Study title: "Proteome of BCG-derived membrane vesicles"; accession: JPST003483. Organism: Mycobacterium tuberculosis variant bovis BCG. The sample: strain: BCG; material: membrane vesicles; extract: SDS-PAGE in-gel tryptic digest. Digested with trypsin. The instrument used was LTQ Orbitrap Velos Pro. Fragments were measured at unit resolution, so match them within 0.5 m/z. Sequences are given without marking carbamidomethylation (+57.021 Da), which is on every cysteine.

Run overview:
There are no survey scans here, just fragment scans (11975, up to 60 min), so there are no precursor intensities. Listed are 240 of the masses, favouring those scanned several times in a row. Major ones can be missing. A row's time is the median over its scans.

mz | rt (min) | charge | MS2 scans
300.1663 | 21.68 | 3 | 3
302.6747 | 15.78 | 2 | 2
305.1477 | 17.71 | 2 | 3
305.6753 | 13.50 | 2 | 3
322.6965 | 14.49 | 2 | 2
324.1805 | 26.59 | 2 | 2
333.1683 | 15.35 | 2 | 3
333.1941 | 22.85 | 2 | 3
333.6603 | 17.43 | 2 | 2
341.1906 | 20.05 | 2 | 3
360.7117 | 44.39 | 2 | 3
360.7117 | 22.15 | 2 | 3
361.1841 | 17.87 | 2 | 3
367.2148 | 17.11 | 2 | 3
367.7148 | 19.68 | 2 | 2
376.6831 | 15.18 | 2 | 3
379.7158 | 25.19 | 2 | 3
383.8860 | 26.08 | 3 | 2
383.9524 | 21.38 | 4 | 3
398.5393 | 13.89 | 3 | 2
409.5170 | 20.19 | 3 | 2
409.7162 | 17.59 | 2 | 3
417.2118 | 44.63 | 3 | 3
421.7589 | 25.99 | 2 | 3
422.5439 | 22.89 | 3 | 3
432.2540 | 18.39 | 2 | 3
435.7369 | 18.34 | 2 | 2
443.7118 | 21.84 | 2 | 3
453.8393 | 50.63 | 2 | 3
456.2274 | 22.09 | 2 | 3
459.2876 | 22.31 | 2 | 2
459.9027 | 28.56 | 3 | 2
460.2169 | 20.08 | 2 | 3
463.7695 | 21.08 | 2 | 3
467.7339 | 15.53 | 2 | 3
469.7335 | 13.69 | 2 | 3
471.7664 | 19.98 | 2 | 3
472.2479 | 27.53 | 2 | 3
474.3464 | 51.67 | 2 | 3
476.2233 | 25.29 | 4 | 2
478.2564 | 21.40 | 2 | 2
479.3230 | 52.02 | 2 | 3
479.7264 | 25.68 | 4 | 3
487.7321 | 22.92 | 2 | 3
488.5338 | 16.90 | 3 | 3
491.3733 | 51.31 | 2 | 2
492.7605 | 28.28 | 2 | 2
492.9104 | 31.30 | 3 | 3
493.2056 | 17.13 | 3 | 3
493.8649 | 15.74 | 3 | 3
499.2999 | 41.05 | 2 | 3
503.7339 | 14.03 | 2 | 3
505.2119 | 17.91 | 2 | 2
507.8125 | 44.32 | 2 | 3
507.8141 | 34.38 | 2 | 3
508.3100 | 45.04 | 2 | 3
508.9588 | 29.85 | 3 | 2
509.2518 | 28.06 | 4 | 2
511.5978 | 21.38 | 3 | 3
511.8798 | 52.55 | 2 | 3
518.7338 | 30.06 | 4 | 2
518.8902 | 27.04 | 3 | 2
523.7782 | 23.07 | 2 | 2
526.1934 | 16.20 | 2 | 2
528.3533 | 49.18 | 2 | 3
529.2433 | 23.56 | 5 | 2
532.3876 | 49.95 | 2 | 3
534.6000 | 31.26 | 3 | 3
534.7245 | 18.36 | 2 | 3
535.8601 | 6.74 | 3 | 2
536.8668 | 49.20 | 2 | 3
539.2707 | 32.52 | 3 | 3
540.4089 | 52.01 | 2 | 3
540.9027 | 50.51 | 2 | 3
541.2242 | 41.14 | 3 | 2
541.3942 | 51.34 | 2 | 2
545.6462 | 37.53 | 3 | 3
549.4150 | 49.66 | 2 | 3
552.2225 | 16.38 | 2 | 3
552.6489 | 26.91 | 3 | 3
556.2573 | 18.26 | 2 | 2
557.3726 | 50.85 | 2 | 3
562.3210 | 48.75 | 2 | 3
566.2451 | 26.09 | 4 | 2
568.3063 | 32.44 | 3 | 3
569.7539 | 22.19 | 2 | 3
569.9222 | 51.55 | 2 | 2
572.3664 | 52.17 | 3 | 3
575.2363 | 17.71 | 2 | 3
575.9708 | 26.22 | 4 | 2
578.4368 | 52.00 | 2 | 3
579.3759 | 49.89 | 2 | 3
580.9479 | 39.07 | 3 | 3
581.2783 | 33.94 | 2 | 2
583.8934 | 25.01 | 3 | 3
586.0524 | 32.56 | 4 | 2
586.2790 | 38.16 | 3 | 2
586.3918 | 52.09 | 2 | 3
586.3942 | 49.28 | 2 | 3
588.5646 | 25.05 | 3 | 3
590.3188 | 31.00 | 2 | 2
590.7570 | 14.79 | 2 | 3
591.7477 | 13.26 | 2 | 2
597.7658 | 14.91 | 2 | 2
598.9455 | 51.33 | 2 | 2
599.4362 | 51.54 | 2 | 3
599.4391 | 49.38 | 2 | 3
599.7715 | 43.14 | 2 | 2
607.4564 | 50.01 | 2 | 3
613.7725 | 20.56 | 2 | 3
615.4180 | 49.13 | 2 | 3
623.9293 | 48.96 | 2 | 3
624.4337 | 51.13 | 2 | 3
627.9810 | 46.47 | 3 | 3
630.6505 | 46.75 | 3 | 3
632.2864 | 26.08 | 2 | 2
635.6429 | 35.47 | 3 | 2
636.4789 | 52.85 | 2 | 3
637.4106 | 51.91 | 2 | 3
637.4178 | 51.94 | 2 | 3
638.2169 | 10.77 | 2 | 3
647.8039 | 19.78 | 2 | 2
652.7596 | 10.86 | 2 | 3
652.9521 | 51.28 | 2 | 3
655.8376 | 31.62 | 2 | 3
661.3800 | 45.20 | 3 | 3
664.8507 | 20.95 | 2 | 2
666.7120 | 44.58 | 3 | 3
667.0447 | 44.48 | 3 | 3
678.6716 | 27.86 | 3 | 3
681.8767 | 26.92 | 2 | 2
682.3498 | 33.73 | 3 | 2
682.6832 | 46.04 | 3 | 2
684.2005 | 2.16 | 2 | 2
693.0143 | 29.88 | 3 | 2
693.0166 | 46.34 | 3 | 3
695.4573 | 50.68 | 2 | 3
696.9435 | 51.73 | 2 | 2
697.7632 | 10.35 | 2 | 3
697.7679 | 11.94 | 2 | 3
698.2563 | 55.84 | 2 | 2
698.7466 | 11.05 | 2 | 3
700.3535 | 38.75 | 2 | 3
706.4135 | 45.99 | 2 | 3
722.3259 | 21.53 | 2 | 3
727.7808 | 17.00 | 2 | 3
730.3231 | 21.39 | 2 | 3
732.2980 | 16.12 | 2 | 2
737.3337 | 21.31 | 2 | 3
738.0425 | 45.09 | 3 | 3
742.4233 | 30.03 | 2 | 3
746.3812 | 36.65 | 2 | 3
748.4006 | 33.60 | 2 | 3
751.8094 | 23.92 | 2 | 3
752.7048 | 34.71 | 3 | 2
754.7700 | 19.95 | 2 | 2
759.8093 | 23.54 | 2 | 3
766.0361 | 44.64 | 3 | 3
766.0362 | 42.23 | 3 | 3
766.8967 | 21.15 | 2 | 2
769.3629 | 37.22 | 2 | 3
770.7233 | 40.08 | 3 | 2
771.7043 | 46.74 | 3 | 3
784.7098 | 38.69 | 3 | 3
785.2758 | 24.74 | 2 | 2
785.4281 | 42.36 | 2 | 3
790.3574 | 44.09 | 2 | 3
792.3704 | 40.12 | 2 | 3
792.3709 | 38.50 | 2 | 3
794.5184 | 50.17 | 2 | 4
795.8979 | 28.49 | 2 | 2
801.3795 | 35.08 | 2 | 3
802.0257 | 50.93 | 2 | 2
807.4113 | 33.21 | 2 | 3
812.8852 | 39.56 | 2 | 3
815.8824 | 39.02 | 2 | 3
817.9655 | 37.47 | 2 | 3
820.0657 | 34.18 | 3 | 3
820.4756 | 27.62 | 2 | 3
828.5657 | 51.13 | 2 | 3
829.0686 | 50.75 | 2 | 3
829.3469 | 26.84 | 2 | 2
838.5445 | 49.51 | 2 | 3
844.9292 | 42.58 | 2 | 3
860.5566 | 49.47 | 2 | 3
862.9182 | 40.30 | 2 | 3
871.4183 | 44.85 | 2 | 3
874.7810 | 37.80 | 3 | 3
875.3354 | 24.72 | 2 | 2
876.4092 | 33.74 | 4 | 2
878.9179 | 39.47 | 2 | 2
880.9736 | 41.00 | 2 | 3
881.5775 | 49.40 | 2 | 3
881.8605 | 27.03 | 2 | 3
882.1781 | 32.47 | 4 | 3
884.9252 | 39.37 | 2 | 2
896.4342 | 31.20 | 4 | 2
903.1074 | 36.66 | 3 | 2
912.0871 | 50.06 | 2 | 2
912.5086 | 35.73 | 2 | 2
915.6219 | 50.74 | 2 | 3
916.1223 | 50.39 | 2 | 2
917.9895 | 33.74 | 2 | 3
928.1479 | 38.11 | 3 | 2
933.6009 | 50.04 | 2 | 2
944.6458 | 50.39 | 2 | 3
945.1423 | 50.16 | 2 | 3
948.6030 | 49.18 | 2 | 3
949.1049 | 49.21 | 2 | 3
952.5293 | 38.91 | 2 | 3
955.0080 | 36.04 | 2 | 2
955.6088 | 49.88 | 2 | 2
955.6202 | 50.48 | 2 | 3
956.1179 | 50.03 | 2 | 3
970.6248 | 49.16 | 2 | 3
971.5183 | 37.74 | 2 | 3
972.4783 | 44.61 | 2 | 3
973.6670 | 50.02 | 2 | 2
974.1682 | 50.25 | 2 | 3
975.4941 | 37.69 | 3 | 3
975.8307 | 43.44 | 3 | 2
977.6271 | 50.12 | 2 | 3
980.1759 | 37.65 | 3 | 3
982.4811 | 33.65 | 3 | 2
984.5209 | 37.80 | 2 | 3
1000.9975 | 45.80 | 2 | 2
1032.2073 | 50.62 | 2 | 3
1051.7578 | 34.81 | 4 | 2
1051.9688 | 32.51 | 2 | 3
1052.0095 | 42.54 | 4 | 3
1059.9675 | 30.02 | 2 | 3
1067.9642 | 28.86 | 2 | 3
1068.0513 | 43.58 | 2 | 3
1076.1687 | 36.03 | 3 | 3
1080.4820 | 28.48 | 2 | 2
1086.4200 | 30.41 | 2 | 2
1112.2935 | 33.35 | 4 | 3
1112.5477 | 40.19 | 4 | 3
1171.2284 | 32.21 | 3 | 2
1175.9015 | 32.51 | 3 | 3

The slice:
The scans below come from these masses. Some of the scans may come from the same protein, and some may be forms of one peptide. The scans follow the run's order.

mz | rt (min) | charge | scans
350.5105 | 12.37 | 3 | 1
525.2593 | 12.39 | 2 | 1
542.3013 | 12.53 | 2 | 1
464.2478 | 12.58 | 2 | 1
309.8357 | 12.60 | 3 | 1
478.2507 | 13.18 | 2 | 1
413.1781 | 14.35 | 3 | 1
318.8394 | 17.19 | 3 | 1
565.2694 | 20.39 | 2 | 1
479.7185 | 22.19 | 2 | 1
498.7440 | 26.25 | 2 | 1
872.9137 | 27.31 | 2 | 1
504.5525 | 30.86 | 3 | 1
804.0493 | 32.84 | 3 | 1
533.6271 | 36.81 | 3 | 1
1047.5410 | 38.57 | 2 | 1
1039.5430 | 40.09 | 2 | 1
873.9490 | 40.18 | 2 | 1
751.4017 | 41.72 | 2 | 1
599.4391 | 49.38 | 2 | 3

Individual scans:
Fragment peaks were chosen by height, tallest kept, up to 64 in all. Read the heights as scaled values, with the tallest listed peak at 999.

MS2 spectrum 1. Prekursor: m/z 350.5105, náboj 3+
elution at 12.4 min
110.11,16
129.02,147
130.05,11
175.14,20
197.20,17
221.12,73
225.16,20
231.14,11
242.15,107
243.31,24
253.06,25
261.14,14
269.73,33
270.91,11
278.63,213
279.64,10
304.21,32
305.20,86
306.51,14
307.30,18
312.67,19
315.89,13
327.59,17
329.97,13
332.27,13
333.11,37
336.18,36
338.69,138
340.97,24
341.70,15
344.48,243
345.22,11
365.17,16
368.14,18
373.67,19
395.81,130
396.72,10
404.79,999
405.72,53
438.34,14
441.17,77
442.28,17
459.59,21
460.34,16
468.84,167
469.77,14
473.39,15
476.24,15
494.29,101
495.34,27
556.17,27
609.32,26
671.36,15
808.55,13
Proposed sequence: LKHDDHER (0.99)
From: Acyl-CoA dehydrogenase (mmgC_2, A0A045I3B1)
What each peak is: [(175.14, "y1"), (304.21, "y2"), (441.17, "y3"), (221.12, "y3^2"), (556.17, "y4"), (278.63, "y4^2"), (336.18, "y5^2"), (404.79, "y6^2"), (468.84, "y7^2"), (242.15, "b2"), (494.29, "b4"), (609.32, "b5"), (305.20, "b5^2"), (269.73, "y4-H2O^2"), (395.81, "y6-H2O^2"), (344.48, "precursor-H2O^3"), (442.28, "y3 isotope"), (495.34, "b4 isotope")]

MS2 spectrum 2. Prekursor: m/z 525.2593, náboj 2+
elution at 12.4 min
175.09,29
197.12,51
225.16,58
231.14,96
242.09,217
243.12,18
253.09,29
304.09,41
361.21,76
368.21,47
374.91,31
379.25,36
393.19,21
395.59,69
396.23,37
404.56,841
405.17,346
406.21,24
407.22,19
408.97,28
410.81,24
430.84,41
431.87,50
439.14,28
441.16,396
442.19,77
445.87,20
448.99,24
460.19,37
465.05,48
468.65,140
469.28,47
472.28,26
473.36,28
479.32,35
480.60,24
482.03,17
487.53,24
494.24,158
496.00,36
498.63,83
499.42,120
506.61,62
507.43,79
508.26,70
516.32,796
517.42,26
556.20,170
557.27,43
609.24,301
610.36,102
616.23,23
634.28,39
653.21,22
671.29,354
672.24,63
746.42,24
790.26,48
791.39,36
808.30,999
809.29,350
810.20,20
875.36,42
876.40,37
Same neutral mass as scan 1, at another charge and at about the same time. Shared peaks include that scan's b4, b5, y1, y2, y3, y4, y6^2 and y7^2.
Proposed sequence: LKHDDHER (0.99)
From: Acyl-CoA dehydrogenase (mmgC_2, A0A045I3B1)
What each peak is: [(175.09, "y1"), (304.09, "y2"), (441.16, "y3"), (556.20, "y4"), (671.29, "y5"), (808.30, "y6"), (404.56, "y6^2"), (468.65, "y7^2"), (242.09, "b2"), (379.25, "b3"), (494.24, "b4"), (609.24, "b5"), (746.42, "b6"), (875.36, "b7"), (653.21, "y5-H2O"), (790.26, "y6-H2O"), (225.16, "b2-NH3"), (361.21, "b3-H2O"), (516.32, "precursor-H2O^2"), (442.19, "y3 isotope"), (557.27, "y4 isotope"), (610.36, "b5 isotope"), (672.24, "y5 isotope"), (809.29, "y6 isotope")]

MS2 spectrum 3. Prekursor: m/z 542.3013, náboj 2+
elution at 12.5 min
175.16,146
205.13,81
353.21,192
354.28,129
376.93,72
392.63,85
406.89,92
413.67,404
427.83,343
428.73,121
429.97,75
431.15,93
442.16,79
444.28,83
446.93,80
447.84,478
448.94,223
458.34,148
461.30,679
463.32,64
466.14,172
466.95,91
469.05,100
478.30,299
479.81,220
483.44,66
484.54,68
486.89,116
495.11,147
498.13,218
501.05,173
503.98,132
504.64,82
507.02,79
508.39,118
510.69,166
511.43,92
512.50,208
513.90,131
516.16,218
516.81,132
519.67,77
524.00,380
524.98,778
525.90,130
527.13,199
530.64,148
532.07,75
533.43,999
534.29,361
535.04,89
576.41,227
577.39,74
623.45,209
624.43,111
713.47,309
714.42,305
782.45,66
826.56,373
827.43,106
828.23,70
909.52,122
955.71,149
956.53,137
Proposed sequence: KEIHDSAKR (0.99)
From: Biotin-dependent acyl-coenzyme A carboxylase alpha3 subunit (accA3, P96890)
What each peak is: [(175.16, "y1"), (461.30, "y4"), (576.41, "y5"), (713.47, "y6"), (826.56, "y7"), (413.67, "y7^2"), (955.71, "y8"), (478.30, "y8^2"), (508.39, "b4"), (623.45, "b5"), (909.52, "b8"), (533.43, "precursor-H2O^2"), (577.39, "y5 isotope"), (624.43, "b5 isotope"), (827.43, "y7 isotope")]

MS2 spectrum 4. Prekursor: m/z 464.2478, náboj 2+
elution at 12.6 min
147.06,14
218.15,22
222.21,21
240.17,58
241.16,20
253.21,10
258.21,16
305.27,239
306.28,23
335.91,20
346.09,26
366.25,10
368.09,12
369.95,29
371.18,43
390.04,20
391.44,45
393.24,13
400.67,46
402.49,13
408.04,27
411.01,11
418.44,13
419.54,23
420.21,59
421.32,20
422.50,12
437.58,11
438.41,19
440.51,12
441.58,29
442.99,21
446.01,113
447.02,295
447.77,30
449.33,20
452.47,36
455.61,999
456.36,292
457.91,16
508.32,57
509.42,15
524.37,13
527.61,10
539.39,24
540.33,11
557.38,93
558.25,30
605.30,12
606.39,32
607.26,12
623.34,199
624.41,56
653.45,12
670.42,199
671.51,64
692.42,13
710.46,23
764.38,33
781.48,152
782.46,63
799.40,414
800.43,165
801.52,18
Against scan 3, this peptide measures about 156.11 Da lighter. Shared peaks include scan 3's b4 and b5. Shifted by that mass, divided by the ion's charge: scan 3's y4 to 305.27 (y3 here), y5 to 420.21 (y4 here), y6 to 557.38 (y5 here), y7 to 670.42 (y6 here), y7^2 to 335.91 (y6^2 here).
Proposed sequence: KEIHDSAK (0.99)
From: Biotin-dependent acyl-coenzyme A carboxylase alpha3 subunit (accA3, P96890)
What each peak is: [(218.15, "y2"), (305.27, "y3"), (420.21, "y4"), (557.38, "y5"), (670.42, "y6"), (335.91, "y6^2"), (799.40, "y7"), (371.18, "b3"), (508.32, "b4"), (623.34, "b5"), (710.46, "b6"), (781.48, "b7"), (539.39, "y5-H2O"), (240.17, "b2-H2O"), (606.39, "b5-NH3"), (764.38, "b7-NH3"), (455.61, "precursor-H2O^2"), (421.32, "y4 isotope"), (509.42, "b4 isotope"), (558.25, "y5 isotope"), (607.26, "b5-NH3 isotope"), (624.41, "b5 isotope"), (671.51, "y6 isotope"), (800.43, "y7 isotope")]

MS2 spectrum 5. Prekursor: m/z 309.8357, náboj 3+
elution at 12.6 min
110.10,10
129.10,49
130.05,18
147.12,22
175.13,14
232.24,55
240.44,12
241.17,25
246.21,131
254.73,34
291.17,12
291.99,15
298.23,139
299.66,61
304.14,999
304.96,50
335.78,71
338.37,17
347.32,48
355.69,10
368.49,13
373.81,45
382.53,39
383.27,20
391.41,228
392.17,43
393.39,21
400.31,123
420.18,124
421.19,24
Against scan 3, the neutral mass is about 156.10 Da lighter. Shifted by that mass, divided by the ion's charge: that scan's y5 to 420.18 (y4 here), y7^2 to 335.78 (y6^2 here), y8^2 to 400.31 (y7^2 here).
Proposed sequence: KEIHDSAK (0.99)
From: Biotin-dependent acyl-coenzyme A carboxylase alpha3 subunit (accA3, P96890)
What each peak is: [(147.12, "y1"), (420.18, "y4"), (335.78, "y6^2"), (400.31, "y7^2"), (254.73, "b4^2"), (129.10, "y1-H2O"), (241.17, "b2-NH3"), (391.41, "b7^2 or y7-H2O^2"), (304.14, "precursor-H2O^3"), (421.19, "y4 isotope")]

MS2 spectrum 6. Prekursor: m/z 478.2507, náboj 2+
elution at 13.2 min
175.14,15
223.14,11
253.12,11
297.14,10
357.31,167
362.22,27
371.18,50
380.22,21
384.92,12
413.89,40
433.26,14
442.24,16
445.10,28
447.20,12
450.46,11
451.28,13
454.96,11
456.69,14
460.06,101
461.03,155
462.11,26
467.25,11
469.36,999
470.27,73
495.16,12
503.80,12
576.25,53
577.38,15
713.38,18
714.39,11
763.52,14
Compared with scan 3, the neutral mass is about 128.10 Da lighter. The peaks in common include scan 3's y1, y5 and y7^2. Moved by the same mass: scan 3's b4 to 380.22 (b3 here).
Proposed sequence: EIHDSAKR (0.99)
From: Biotin-dependent acyl-coenzyme A carboxylase alpha3 subunit (accA3, P96890)
What each peak is: [(175.14, "y1"), (576.25, "y5"), (357.31, "y6^2"), (413.89, "y7^2"), (380.22, "b3"), (362.22, "b3-H2O"), (469.36, "precursor-H2O^2"), (577.38, "y5 isotope")]

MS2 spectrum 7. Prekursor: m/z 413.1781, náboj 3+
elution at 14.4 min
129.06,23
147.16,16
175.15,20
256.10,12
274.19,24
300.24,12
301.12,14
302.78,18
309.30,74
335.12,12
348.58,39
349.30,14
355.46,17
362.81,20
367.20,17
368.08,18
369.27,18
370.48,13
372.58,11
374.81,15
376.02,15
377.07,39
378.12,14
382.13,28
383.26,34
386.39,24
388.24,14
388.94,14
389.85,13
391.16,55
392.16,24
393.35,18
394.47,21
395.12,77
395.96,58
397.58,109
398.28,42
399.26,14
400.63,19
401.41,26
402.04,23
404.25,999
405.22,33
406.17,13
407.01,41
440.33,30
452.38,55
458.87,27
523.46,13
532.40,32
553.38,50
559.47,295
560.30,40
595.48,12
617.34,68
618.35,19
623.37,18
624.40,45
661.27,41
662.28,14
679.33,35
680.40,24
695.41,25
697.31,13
Proposed sequence: none found

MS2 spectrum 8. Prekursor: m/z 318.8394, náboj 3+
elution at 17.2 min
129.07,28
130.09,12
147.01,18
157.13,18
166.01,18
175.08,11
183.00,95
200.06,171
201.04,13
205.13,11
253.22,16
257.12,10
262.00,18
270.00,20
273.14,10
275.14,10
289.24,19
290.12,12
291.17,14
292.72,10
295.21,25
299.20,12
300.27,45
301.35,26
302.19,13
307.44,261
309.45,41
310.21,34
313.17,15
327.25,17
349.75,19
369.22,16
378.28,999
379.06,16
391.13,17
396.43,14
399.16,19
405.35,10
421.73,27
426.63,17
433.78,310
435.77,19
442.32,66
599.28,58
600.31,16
Proposed sequence: AQGVSIHDK (0.99)
From: DNA-directed RNA polymerase subunit beta' (rpoC, P9WGY7)
What each peak is: [(599.28, "y5"), (300.27, "y5^2"), (378.28, "y7^2"), (442.32, "y8^2"), (295.21, "y8^3"), (200.06, "b2"), (183.00, "b2-NH3"), (600.31, "y5 isotope")]

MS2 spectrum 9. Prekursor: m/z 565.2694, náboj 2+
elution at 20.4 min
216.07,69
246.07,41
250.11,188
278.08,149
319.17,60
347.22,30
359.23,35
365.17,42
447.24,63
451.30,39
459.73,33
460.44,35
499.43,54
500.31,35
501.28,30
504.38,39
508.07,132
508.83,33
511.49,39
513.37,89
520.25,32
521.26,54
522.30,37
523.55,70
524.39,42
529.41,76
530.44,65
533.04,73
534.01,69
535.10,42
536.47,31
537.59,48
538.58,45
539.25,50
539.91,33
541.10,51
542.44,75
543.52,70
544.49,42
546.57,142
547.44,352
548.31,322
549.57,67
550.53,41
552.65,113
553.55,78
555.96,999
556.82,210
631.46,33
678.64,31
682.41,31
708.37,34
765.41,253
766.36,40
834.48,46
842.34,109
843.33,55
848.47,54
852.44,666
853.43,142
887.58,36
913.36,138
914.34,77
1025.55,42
Proposed sequence: NYSGM[+15.9949]TTIAR (0.99)
From: Ribonuclease Z (rnz, A0A2I7WDN2)
What each peak is: [(246.07, "y2"), (359.23, "y3"), (460.44, "y4"), (708.37, "y6"), (765.41, "y7"), (852.44, "y8"), (508.07, "y9^2"), (278.08, "b2"), (365.17, "b3"), (834.48, "y8-H2O"), (347.22, "b3-H2O"), (250.11, "a2"), (555.96, "precursor-H2O^2"), (766.36, "y7 isotope"), (853.43, "y8 isotope")]

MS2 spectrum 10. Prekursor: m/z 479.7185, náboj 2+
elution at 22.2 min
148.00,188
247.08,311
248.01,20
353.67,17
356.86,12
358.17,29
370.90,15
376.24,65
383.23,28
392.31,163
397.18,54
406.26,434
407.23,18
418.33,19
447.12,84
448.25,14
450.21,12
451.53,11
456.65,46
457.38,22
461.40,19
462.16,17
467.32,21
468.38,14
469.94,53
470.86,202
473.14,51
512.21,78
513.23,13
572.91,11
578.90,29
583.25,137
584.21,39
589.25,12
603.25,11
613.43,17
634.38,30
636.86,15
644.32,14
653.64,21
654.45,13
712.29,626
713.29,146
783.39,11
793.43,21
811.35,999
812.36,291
Proposed sequence: no confident match

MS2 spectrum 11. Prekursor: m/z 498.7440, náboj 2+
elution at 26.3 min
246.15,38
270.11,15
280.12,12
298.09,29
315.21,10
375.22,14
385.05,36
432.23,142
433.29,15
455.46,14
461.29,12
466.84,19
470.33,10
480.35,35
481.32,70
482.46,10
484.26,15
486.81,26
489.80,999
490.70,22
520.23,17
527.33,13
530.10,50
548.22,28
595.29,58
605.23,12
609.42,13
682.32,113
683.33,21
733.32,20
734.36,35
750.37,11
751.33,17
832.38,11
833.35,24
Proposed sequence: QWSYGEVK (0.90)
From: DNA-directed RNA polymerase subunit beta' (rpoC, P9WGY7)
What each peak is: [(246.15, "y2"), (375.22, "y3"), (432.23, "y4"), (595.29, "y5"), (682.32, "y6"), (751.33, "b6"), (298.09, "b2-NH3"), (385.05, "b3-NH3"), (548.22, "b4-NH3"), (734.36, "b6-NH3"), (833.35, "b7-NH3"), (489.80, "precursor-H2O^2"), (433.29, "y4 isotope"), (683.33, "y6 isotope")]

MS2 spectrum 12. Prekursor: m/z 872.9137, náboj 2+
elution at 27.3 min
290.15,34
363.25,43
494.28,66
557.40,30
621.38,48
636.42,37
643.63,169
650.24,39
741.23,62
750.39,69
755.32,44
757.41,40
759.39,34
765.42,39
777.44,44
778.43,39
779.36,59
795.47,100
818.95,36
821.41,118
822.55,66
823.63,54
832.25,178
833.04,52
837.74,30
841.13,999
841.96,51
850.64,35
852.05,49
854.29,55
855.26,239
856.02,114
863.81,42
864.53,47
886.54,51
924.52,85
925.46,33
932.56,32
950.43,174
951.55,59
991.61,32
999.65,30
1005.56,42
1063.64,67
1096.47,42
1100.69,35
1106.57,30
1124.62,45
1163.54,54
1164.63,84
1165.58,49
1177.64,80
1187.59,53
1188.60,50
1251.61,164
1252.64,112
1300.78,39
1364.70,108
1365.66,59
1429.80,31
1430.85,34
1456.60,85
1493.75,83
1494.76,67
Proposed sequence: HNELSTLEAEM[+15.9949]AVER (0.99)
From: DNA-directed RNA polymerase subunit beta' (rpoC, P9WGY7)
What each peak is: [(621.38, "y5"), (750.39, "y6"), (821.41, "y7"), (950.43, "y8"), (1063.64, "y9"), (1164.63, "y10"), (1251.61, "y11"), (1364.70, "y12"), (1493.75, "y13"), (494.28, "b4"), (795.47, "b7"), (924.52, "b8"), (1124.62, "b10"), (363.25, "b3-H2O"), (777.44, "b7-H2O"), (1106.57, "b10-H2O"), (822.55, "y7 isotope"), (925.46, "b8 isotope"), (951.55, "y8 isotope"), (1165.58, "y10 isotope"), (1252.64, "y11 isotope"), (1365.66, "y12 isotope"), (1494.76, "y13 isotope")]

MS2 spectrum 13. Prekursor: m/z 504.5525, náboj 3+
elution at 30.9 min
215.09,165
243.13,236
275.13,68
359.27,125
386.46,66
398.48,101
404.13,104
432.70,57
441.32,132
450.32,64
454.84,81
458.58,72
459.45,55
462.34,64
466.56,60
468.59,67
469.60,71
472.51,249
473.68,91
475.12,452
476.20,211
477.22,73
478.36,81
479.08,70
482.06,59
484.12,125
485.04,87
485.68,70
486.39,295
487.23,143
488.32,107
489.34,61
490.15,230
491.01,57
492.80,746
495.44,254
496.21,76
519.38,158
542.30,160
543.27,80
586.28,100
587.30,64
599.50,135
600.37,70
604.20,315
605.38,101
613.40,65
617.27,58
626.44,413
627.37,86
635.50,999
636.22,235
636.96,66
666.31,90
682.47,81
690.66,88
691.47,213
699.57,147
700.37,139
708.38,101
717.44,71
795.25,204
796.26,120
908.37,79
Proposed sequence: LEADLAELEAEGAK with an iron(III) ion in place of three protons (+52.911 Da); the site is not settled (0.90)
From: DNA-directed RNA polymerase subunit beta' (rpoC, P9WGY7)
What each peak is: [(275.13, "y3"), (404.13, "y4"), (475.12, "y5"), (604.20, "y6"), (717.44, "y7"), (359.27, "y7^2"), (450.32, "y8^2"), (485.68, "y9^2"), (635.50, "y12^2"), (243.13, "b2"), (613.40, "b6"), (795.25, "b7"), (908.37, "b8"), (454.84, "b8^2"), (519.38, "b9^2"), (586.28, "y6-H2O"), (441.32, "y8-H2O^2"), (626.44, "y12-H2O^2"), (215.09, "a2"), (542.30, "b5 or y10^2"), (605.38, "y6 isotope"), (796.26, "b7 isotope")]

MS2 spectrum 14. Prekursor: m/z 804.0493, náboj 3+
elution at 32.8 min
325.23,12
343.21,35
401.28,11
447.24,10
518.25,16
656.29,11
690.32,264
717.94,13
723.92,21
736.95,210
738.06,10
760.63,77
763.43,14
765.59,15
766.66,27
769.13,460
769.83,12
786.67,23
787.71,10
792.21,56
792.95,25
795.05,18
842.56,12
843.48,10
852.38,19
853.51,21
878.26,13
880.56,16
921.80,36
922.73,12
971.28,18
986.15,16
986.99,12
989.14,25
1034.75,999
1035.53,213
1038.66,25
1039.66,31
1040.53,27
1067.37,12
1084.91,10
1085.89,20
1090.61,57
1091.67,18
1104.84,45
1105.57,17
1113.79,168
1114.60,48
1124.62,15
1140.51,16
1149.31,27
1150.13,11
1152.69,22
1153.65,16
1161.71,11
Proposed sequence: IAGTPESQEYVFFVADSQHER (0.90)
From: Acyl-CoA dehydrogenase (mmgC_2, A0A045I3B1)
What each peak is: [(1034.75, "y17^2"), (690.32, "y17^3"), (723.92, "y18^3"), (1113.79, "y19^2"), (1149.31, "y20^2"), (343.21, "b4"), (736.95, "y19-H2O^3")]

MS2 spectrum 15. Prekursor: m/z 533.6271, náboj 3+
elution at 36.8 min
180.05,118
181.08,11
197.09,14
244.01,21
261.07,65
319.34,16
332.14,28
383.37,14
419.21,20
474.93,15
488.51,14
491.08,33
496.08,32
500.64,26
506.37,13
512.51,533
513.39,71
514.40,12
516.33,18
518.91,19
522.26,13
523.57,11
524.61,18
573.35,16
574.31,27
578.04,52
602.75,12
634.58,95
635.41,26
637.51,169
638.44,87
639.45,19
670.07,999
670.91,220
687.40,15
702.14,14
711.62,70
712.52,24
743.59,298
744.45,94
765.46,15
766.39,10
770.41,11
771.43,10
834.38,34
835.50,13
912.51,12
Proposed sequence: LM[+15.9949]ALELFKPFVM[+15.9949]K (0.99)
From: DNA-directed RNA polymerase subunit beta' (rpoC, P9WGY7)
What each peak is: [(637.51, "y5"), (912.51, "y7"), (578.04, "y9^2"), (634.58, "y10^2"), (670.07, "y11^2"), (743.59, "y12^2"), (496.08, "y12^3"), (261.07, "b2"), (332.14, "b3"), (574.31, "b5"), (834.38, "b7"), (638.44, "y5 isotope"), (835.50, "b7 isotope")]

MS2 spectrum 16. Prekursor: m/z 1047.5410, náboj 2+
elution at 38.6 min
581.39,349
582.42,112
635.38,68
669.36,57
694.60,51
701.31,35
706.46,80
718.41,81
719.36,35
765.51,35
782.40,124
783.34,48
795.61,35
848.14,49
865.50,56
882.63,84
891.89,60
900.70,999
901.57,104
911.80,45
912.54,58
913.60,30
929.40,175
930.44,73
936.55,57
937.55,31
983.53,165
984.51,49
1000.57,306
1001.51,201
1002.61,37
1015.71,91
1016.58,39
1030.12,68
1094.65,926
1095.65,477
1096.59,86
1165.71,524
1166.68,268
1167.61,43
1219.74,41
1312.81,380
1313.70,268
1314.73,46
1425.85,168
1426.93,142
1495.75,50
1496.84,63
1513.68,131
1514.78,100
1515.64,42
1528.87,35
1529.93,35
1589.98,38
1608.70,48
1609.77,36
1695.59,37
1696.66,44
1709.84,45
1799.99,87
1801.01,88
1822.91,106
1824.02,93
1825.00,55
Proposed sequence: FM[+15.9949]PNYLFAPDSTLPVIPR (0.99)
From: Acyl-CoA dehydrogenase (mmgC_2, A0A045I3B1)
What each peak is: [(581.39, "y5"), (694.60, "y6"), (795.61, "y7"), (882.63, "y8"), (1094.65, "y10"), (1165.71, "y11"), (1312.81, "y12"), (1425.85, "y13"), (1799.99, "y16"), (900.70, "y16^2"), (669.36, "b5"), (782.40, "b6"), (929.40, "b7"), (1000.57, "b8"), (1513.68, "b13"), (1709.84, "b15"), (1822.91, "b16"), (865.50, "y8-NH3"), (765.51, "b6-NH3"), (912.54, "b7-NH3"), (983.53, "b8-NH3"), (1495.75, "b13-H2O"), (1496.84, "b13-NH3"), (582.42, "y5 isotope"), (783.34, "b6 isotope"), (913.60, "b7-NH3 isotope"), (930.44, "b7 isotope"), (984.51, "b8-NH3 isotope"), (1001.51, "b8 isotope"), (1095.65, "y10 isotope"), (1166.68, "y11 isotope"), (1313.70, "y12 isotope"), (1426.93, "y13 isotope"), (1514.78, "b13 isotope"), (1801.01, "y16 isotope"), (1824.02, "b16 isotope")]

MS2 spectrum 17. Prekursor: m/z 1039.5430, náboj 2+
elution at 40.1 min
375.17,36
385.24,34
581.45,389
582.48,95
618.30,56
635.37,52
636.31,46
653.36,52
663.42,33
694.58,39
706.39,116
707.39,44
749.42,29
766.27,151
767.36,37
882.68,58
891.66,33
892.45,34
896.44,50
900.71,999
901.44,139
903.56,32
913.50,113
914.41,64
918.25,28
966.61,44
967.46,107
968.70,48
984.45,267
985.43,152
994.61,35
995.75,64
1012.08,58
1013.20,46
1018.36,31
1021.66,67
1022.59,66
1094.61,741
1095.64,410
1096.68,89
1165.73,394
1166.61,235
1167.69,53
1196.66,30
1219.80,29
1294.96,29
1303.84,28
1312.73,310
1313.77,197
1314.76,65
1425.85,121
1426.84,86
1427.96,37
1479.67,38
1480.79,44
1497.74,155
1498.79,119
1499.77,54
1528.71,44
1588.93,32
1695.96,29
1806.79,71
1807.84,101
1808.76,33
Compared with scan 16, the neutral mass is about 16.00 Da lighter. Shared peaks include scan 16's y5, y6, y8, y10, y11, y12, y13 and y16^2. Shifted by that mass: scan 16's b5 to 653.36, b6 to 766.27, b7 to 913.50, b8 to 984.45, b13 to 1497.74.
Proposed sequence: FMPNYLFAPDSTLPVIPR (0.99)
From: Acyl-CoA dehydrogenase (mmgC_2, A0A045I3B1)
What each peak is: [(385.24, "y3"), (581.45, "y5"), (694.58, "y6"), (882.68, "y8"), (1094.61, "y10"), (1165.73, "y11"), (1312.73, "y12"), (1425.85, "y13"), (1588.93, "y14"), (900.71, "y16^2"), (653.36, "b5"), (766.27, "b6"), (913.50, "b7"), (984.45, "b8"), (1196.66, "b10"), (1497.74, "b13"), (1806.79, "b16"), (635.37, "b5-H2O"), (749.42, "b6-NH3"), (896.44, "b7-NH3"), (967.46, "b8-NH3"), (1479.67, "b13-H2O"), (1480.79, "b13-NH3"), (582.48, "y5 isotope"), (767.36, "b6 isotope"), (914.41, "b7 isotope"), (985.43, "b8 isotope"), (1095.64, "y10 isotope"), (1166.61, "y11 isotope"), (1313.77, "y12 isotope"), (1426.84, "y13 isotope"), (1498.79, "b13 isotope")]

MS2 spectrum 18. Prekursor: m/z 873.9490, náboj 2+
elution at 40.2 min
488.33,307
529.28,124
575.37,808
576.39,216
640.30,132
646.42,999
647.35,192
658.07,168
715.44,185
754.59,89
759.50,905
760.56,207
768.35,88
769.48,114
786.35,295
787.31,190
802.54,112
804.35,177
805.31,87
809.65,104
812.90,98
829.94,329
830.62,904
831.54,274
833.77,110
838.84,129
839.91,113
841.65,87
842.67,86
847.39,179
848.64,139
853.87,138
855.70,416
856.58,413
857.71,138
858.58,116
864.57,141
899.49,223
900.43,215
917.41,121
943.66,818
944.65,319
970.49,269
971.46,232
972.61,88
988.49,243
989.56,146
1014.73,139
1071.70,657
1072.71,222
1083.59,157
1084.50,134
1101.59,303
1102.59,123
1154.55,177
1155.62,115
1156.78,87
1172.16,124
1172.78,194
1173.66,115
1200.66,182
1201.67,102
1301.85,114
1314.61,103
Proposed sequence: ENSDTEGALALASSLLR (0.99)
From: HTH-type transcriptional regulator (nreC_1, A0A045IP54)
What each peak is: [(488.33, "y4"), (575.37, "y5"), (646.42, "y6"), (759.50, "y7"), (830.62, "y8"), (943.66, "y9"), (1014.73, "y10"), (1071.70, "y11"), (1200.66, "y12"), (1301.85, "y13"), (809.65, "y16^2"), (804.35, "b8"), (917.41, "b9"), (988.49, "b10"), (1101.59, "b11"), (529.28, "b5-H2O"), (786.35, "b8-H2O"), (899.49, "b9-H2O"), (970.49, "b10-H2O"), (1083.59, "b11-H2O"), (1154.55, "b12-H2O"), (576.39, "y5 isotope"), (647.35, "y6 isotope"), (760.56, "y7 isotope"), (805.31, "b8 isotope"), (831.54, "y8 isotope"), (944.65, "y9 isotope"), (989.56, "b10 isotope"), (1072.71, "y11 isotope"), (1102.59, "b11 isotope"), (1155.62, "b12-H2O isotope"), (1201.67, "y12 isotope")]

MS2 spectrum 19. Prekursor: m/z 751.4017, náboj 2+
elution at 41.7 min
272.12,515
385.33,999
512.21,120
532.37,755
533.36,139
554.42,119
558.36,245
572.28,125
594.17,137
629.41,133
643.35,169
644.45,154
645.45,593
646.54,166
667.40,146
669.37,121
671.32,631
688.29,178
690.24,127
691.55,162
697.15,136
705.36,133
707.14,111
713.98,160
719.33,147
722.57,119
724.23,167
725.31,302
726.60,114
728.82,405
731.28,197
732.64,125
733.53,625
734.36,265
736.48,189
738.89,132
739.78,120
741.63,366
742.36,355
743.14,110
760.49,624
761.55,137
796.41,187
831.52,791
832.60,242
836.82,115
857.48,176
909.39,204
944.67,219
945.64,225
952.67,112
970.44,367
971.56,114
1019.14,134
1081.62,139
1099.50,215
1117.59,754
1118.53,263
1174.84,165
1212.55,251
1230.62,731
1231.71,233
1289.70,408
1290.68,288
Proposed sequence: LVDDDLADLFLPR (0.99)
From: S-adenosyl-L-methionine-dependent methyltransferase (A4S10_02876, A0A045HDJ9)
What each peak is: [(272.12, "y2"), (385.33, "y3"), (532.37, "y4"), (645.45, "y5"), (760.49, "y6"), (831.52, "y7"), (944.67, "y8"), (1289.70, "y11"), (558.36, "b5"), (671.32, "b6"), (857.48, "b8"), (970.44, "b9"), (1117.59, "b10"), (1230.62, "b11"), (1099.50, "b10-H2O"), (643.35, "a6"), (533.36, "y4 isotope"), (646.54, "y5 isotope"), (761.55, "y6 isotope"), (832.60, "y7 isotope"), (971.56, "b9 isotope"), (1118.53, "b10 isotope"), (1231.71, "b11 isotope"), (1290.68, "y11 isotope")]

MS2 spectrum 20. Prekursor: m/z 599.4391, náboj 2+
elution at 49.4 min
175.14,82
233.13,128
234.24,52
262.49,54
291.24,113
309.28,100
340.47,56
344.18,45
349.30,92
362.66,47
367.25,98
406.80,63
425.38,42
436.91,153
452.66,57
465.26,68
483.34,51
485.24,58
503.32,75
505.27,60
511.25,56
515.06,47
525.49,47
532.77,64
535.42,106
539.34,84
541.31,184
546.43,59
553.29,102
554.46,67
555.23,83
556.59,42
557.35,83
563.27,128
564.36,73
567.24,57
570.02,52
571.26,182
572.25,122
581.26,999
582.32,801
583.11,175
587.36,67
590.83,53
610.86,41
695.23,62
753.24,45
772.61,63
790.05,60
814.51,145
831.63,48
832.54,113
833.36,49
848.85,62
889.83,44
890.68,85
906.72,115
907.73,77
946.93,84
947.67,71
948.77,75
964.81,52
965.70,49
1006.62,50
Proposed sequence: unidentified

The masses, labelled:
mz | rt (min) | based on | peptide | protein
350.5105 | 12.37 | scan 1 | LKHDDHER | Acyl-CoA dehydrogenase (A0A045I3B1)
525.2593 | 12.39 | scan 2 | LKHDDHER | Acyl-CoA dehydrogenase (A0A045I3B1)
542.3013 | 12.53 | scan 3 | KEIHDSAKR | accA3
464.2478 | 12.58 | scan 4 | KEIHDSAK | accA3
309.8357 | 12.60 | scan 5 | KEIHDSAK | accA3
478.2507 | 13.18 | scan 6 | EIHDSAKR | accA3
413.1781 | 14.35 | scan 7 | unknown | -
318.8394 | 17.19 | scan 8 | AQGVSIHDK | rpoC
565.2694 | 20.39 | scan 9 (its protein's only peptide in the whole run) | NYSGM[+15.9949]TTIAR | rnz (rests on one peptide)
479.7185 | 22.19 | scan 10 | unknown | -
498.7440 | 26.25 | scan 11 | QWSYGEVK | rpoC
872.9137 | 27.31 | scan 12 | HNELSTLEAEM[+15.9949]AVER | rpoC
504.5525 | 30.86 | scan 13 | LEADLAELEAEGAK with an iron(III) ion in place of three protons (+52.911 Da) (unlocalised) | rpoC
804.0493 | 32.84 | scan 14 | IAGTPESQEYVFFVADSQHER | Acyl-CoA dehydrogenase (A0A045I3B1)
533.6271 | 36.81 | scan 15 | LM[+15.9949]ALELFKPFVM[+15.9949]K | rpoC
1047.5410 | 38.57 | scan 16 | FM[+15.9949]PNYLFAPDSTLPVIPR | Acyl-CoA dehydrogenase (A0A045I3B1)
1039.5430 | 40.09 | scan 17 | FMPNYLFAPDSTLPVIPR | Acyl-CoA dehydrogenase (A0A045I3B1)
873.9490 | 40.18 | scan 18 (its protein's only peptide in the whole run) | ENSDTEGALALASSLLR | HTH-type transcriptional regulator (A0A045IP54) (rests on one peptide)
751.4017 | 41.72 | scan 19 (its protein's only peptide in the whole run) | LVDDDLADLFLPR | S-adenosyl-L-methionine-dependent methyltransferase (A0A045HDJ9) (rests on one peptide)
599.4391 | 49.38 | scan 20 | unknown | -

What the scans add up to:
- Scans 1, 2, 14, 16 and 17: 3 peptides of Acyl-CoA dehydrogenase (mmgC_2, A0A045I3B1). These scans cover residues 36-43, 181-201 and 386-403 of its 568 residues.
- Scans 3, 4, 5 and 6: 3 peptides of Biotin-dependent acyl-coenzyme A carboxylase alpha3 subunit (accA3, P96890). These scans cover residues 263-271 of its 600 residues.
- Scans 8, 11, 12, 13 and 15: 5 peptides of DNA-directed RNA polymerase subunit beta' (rpoC, P9WGY7). These scans cover residues 22-29, 145-159, 177-190, 446-458 and 1144-1152 of its 1316 residues.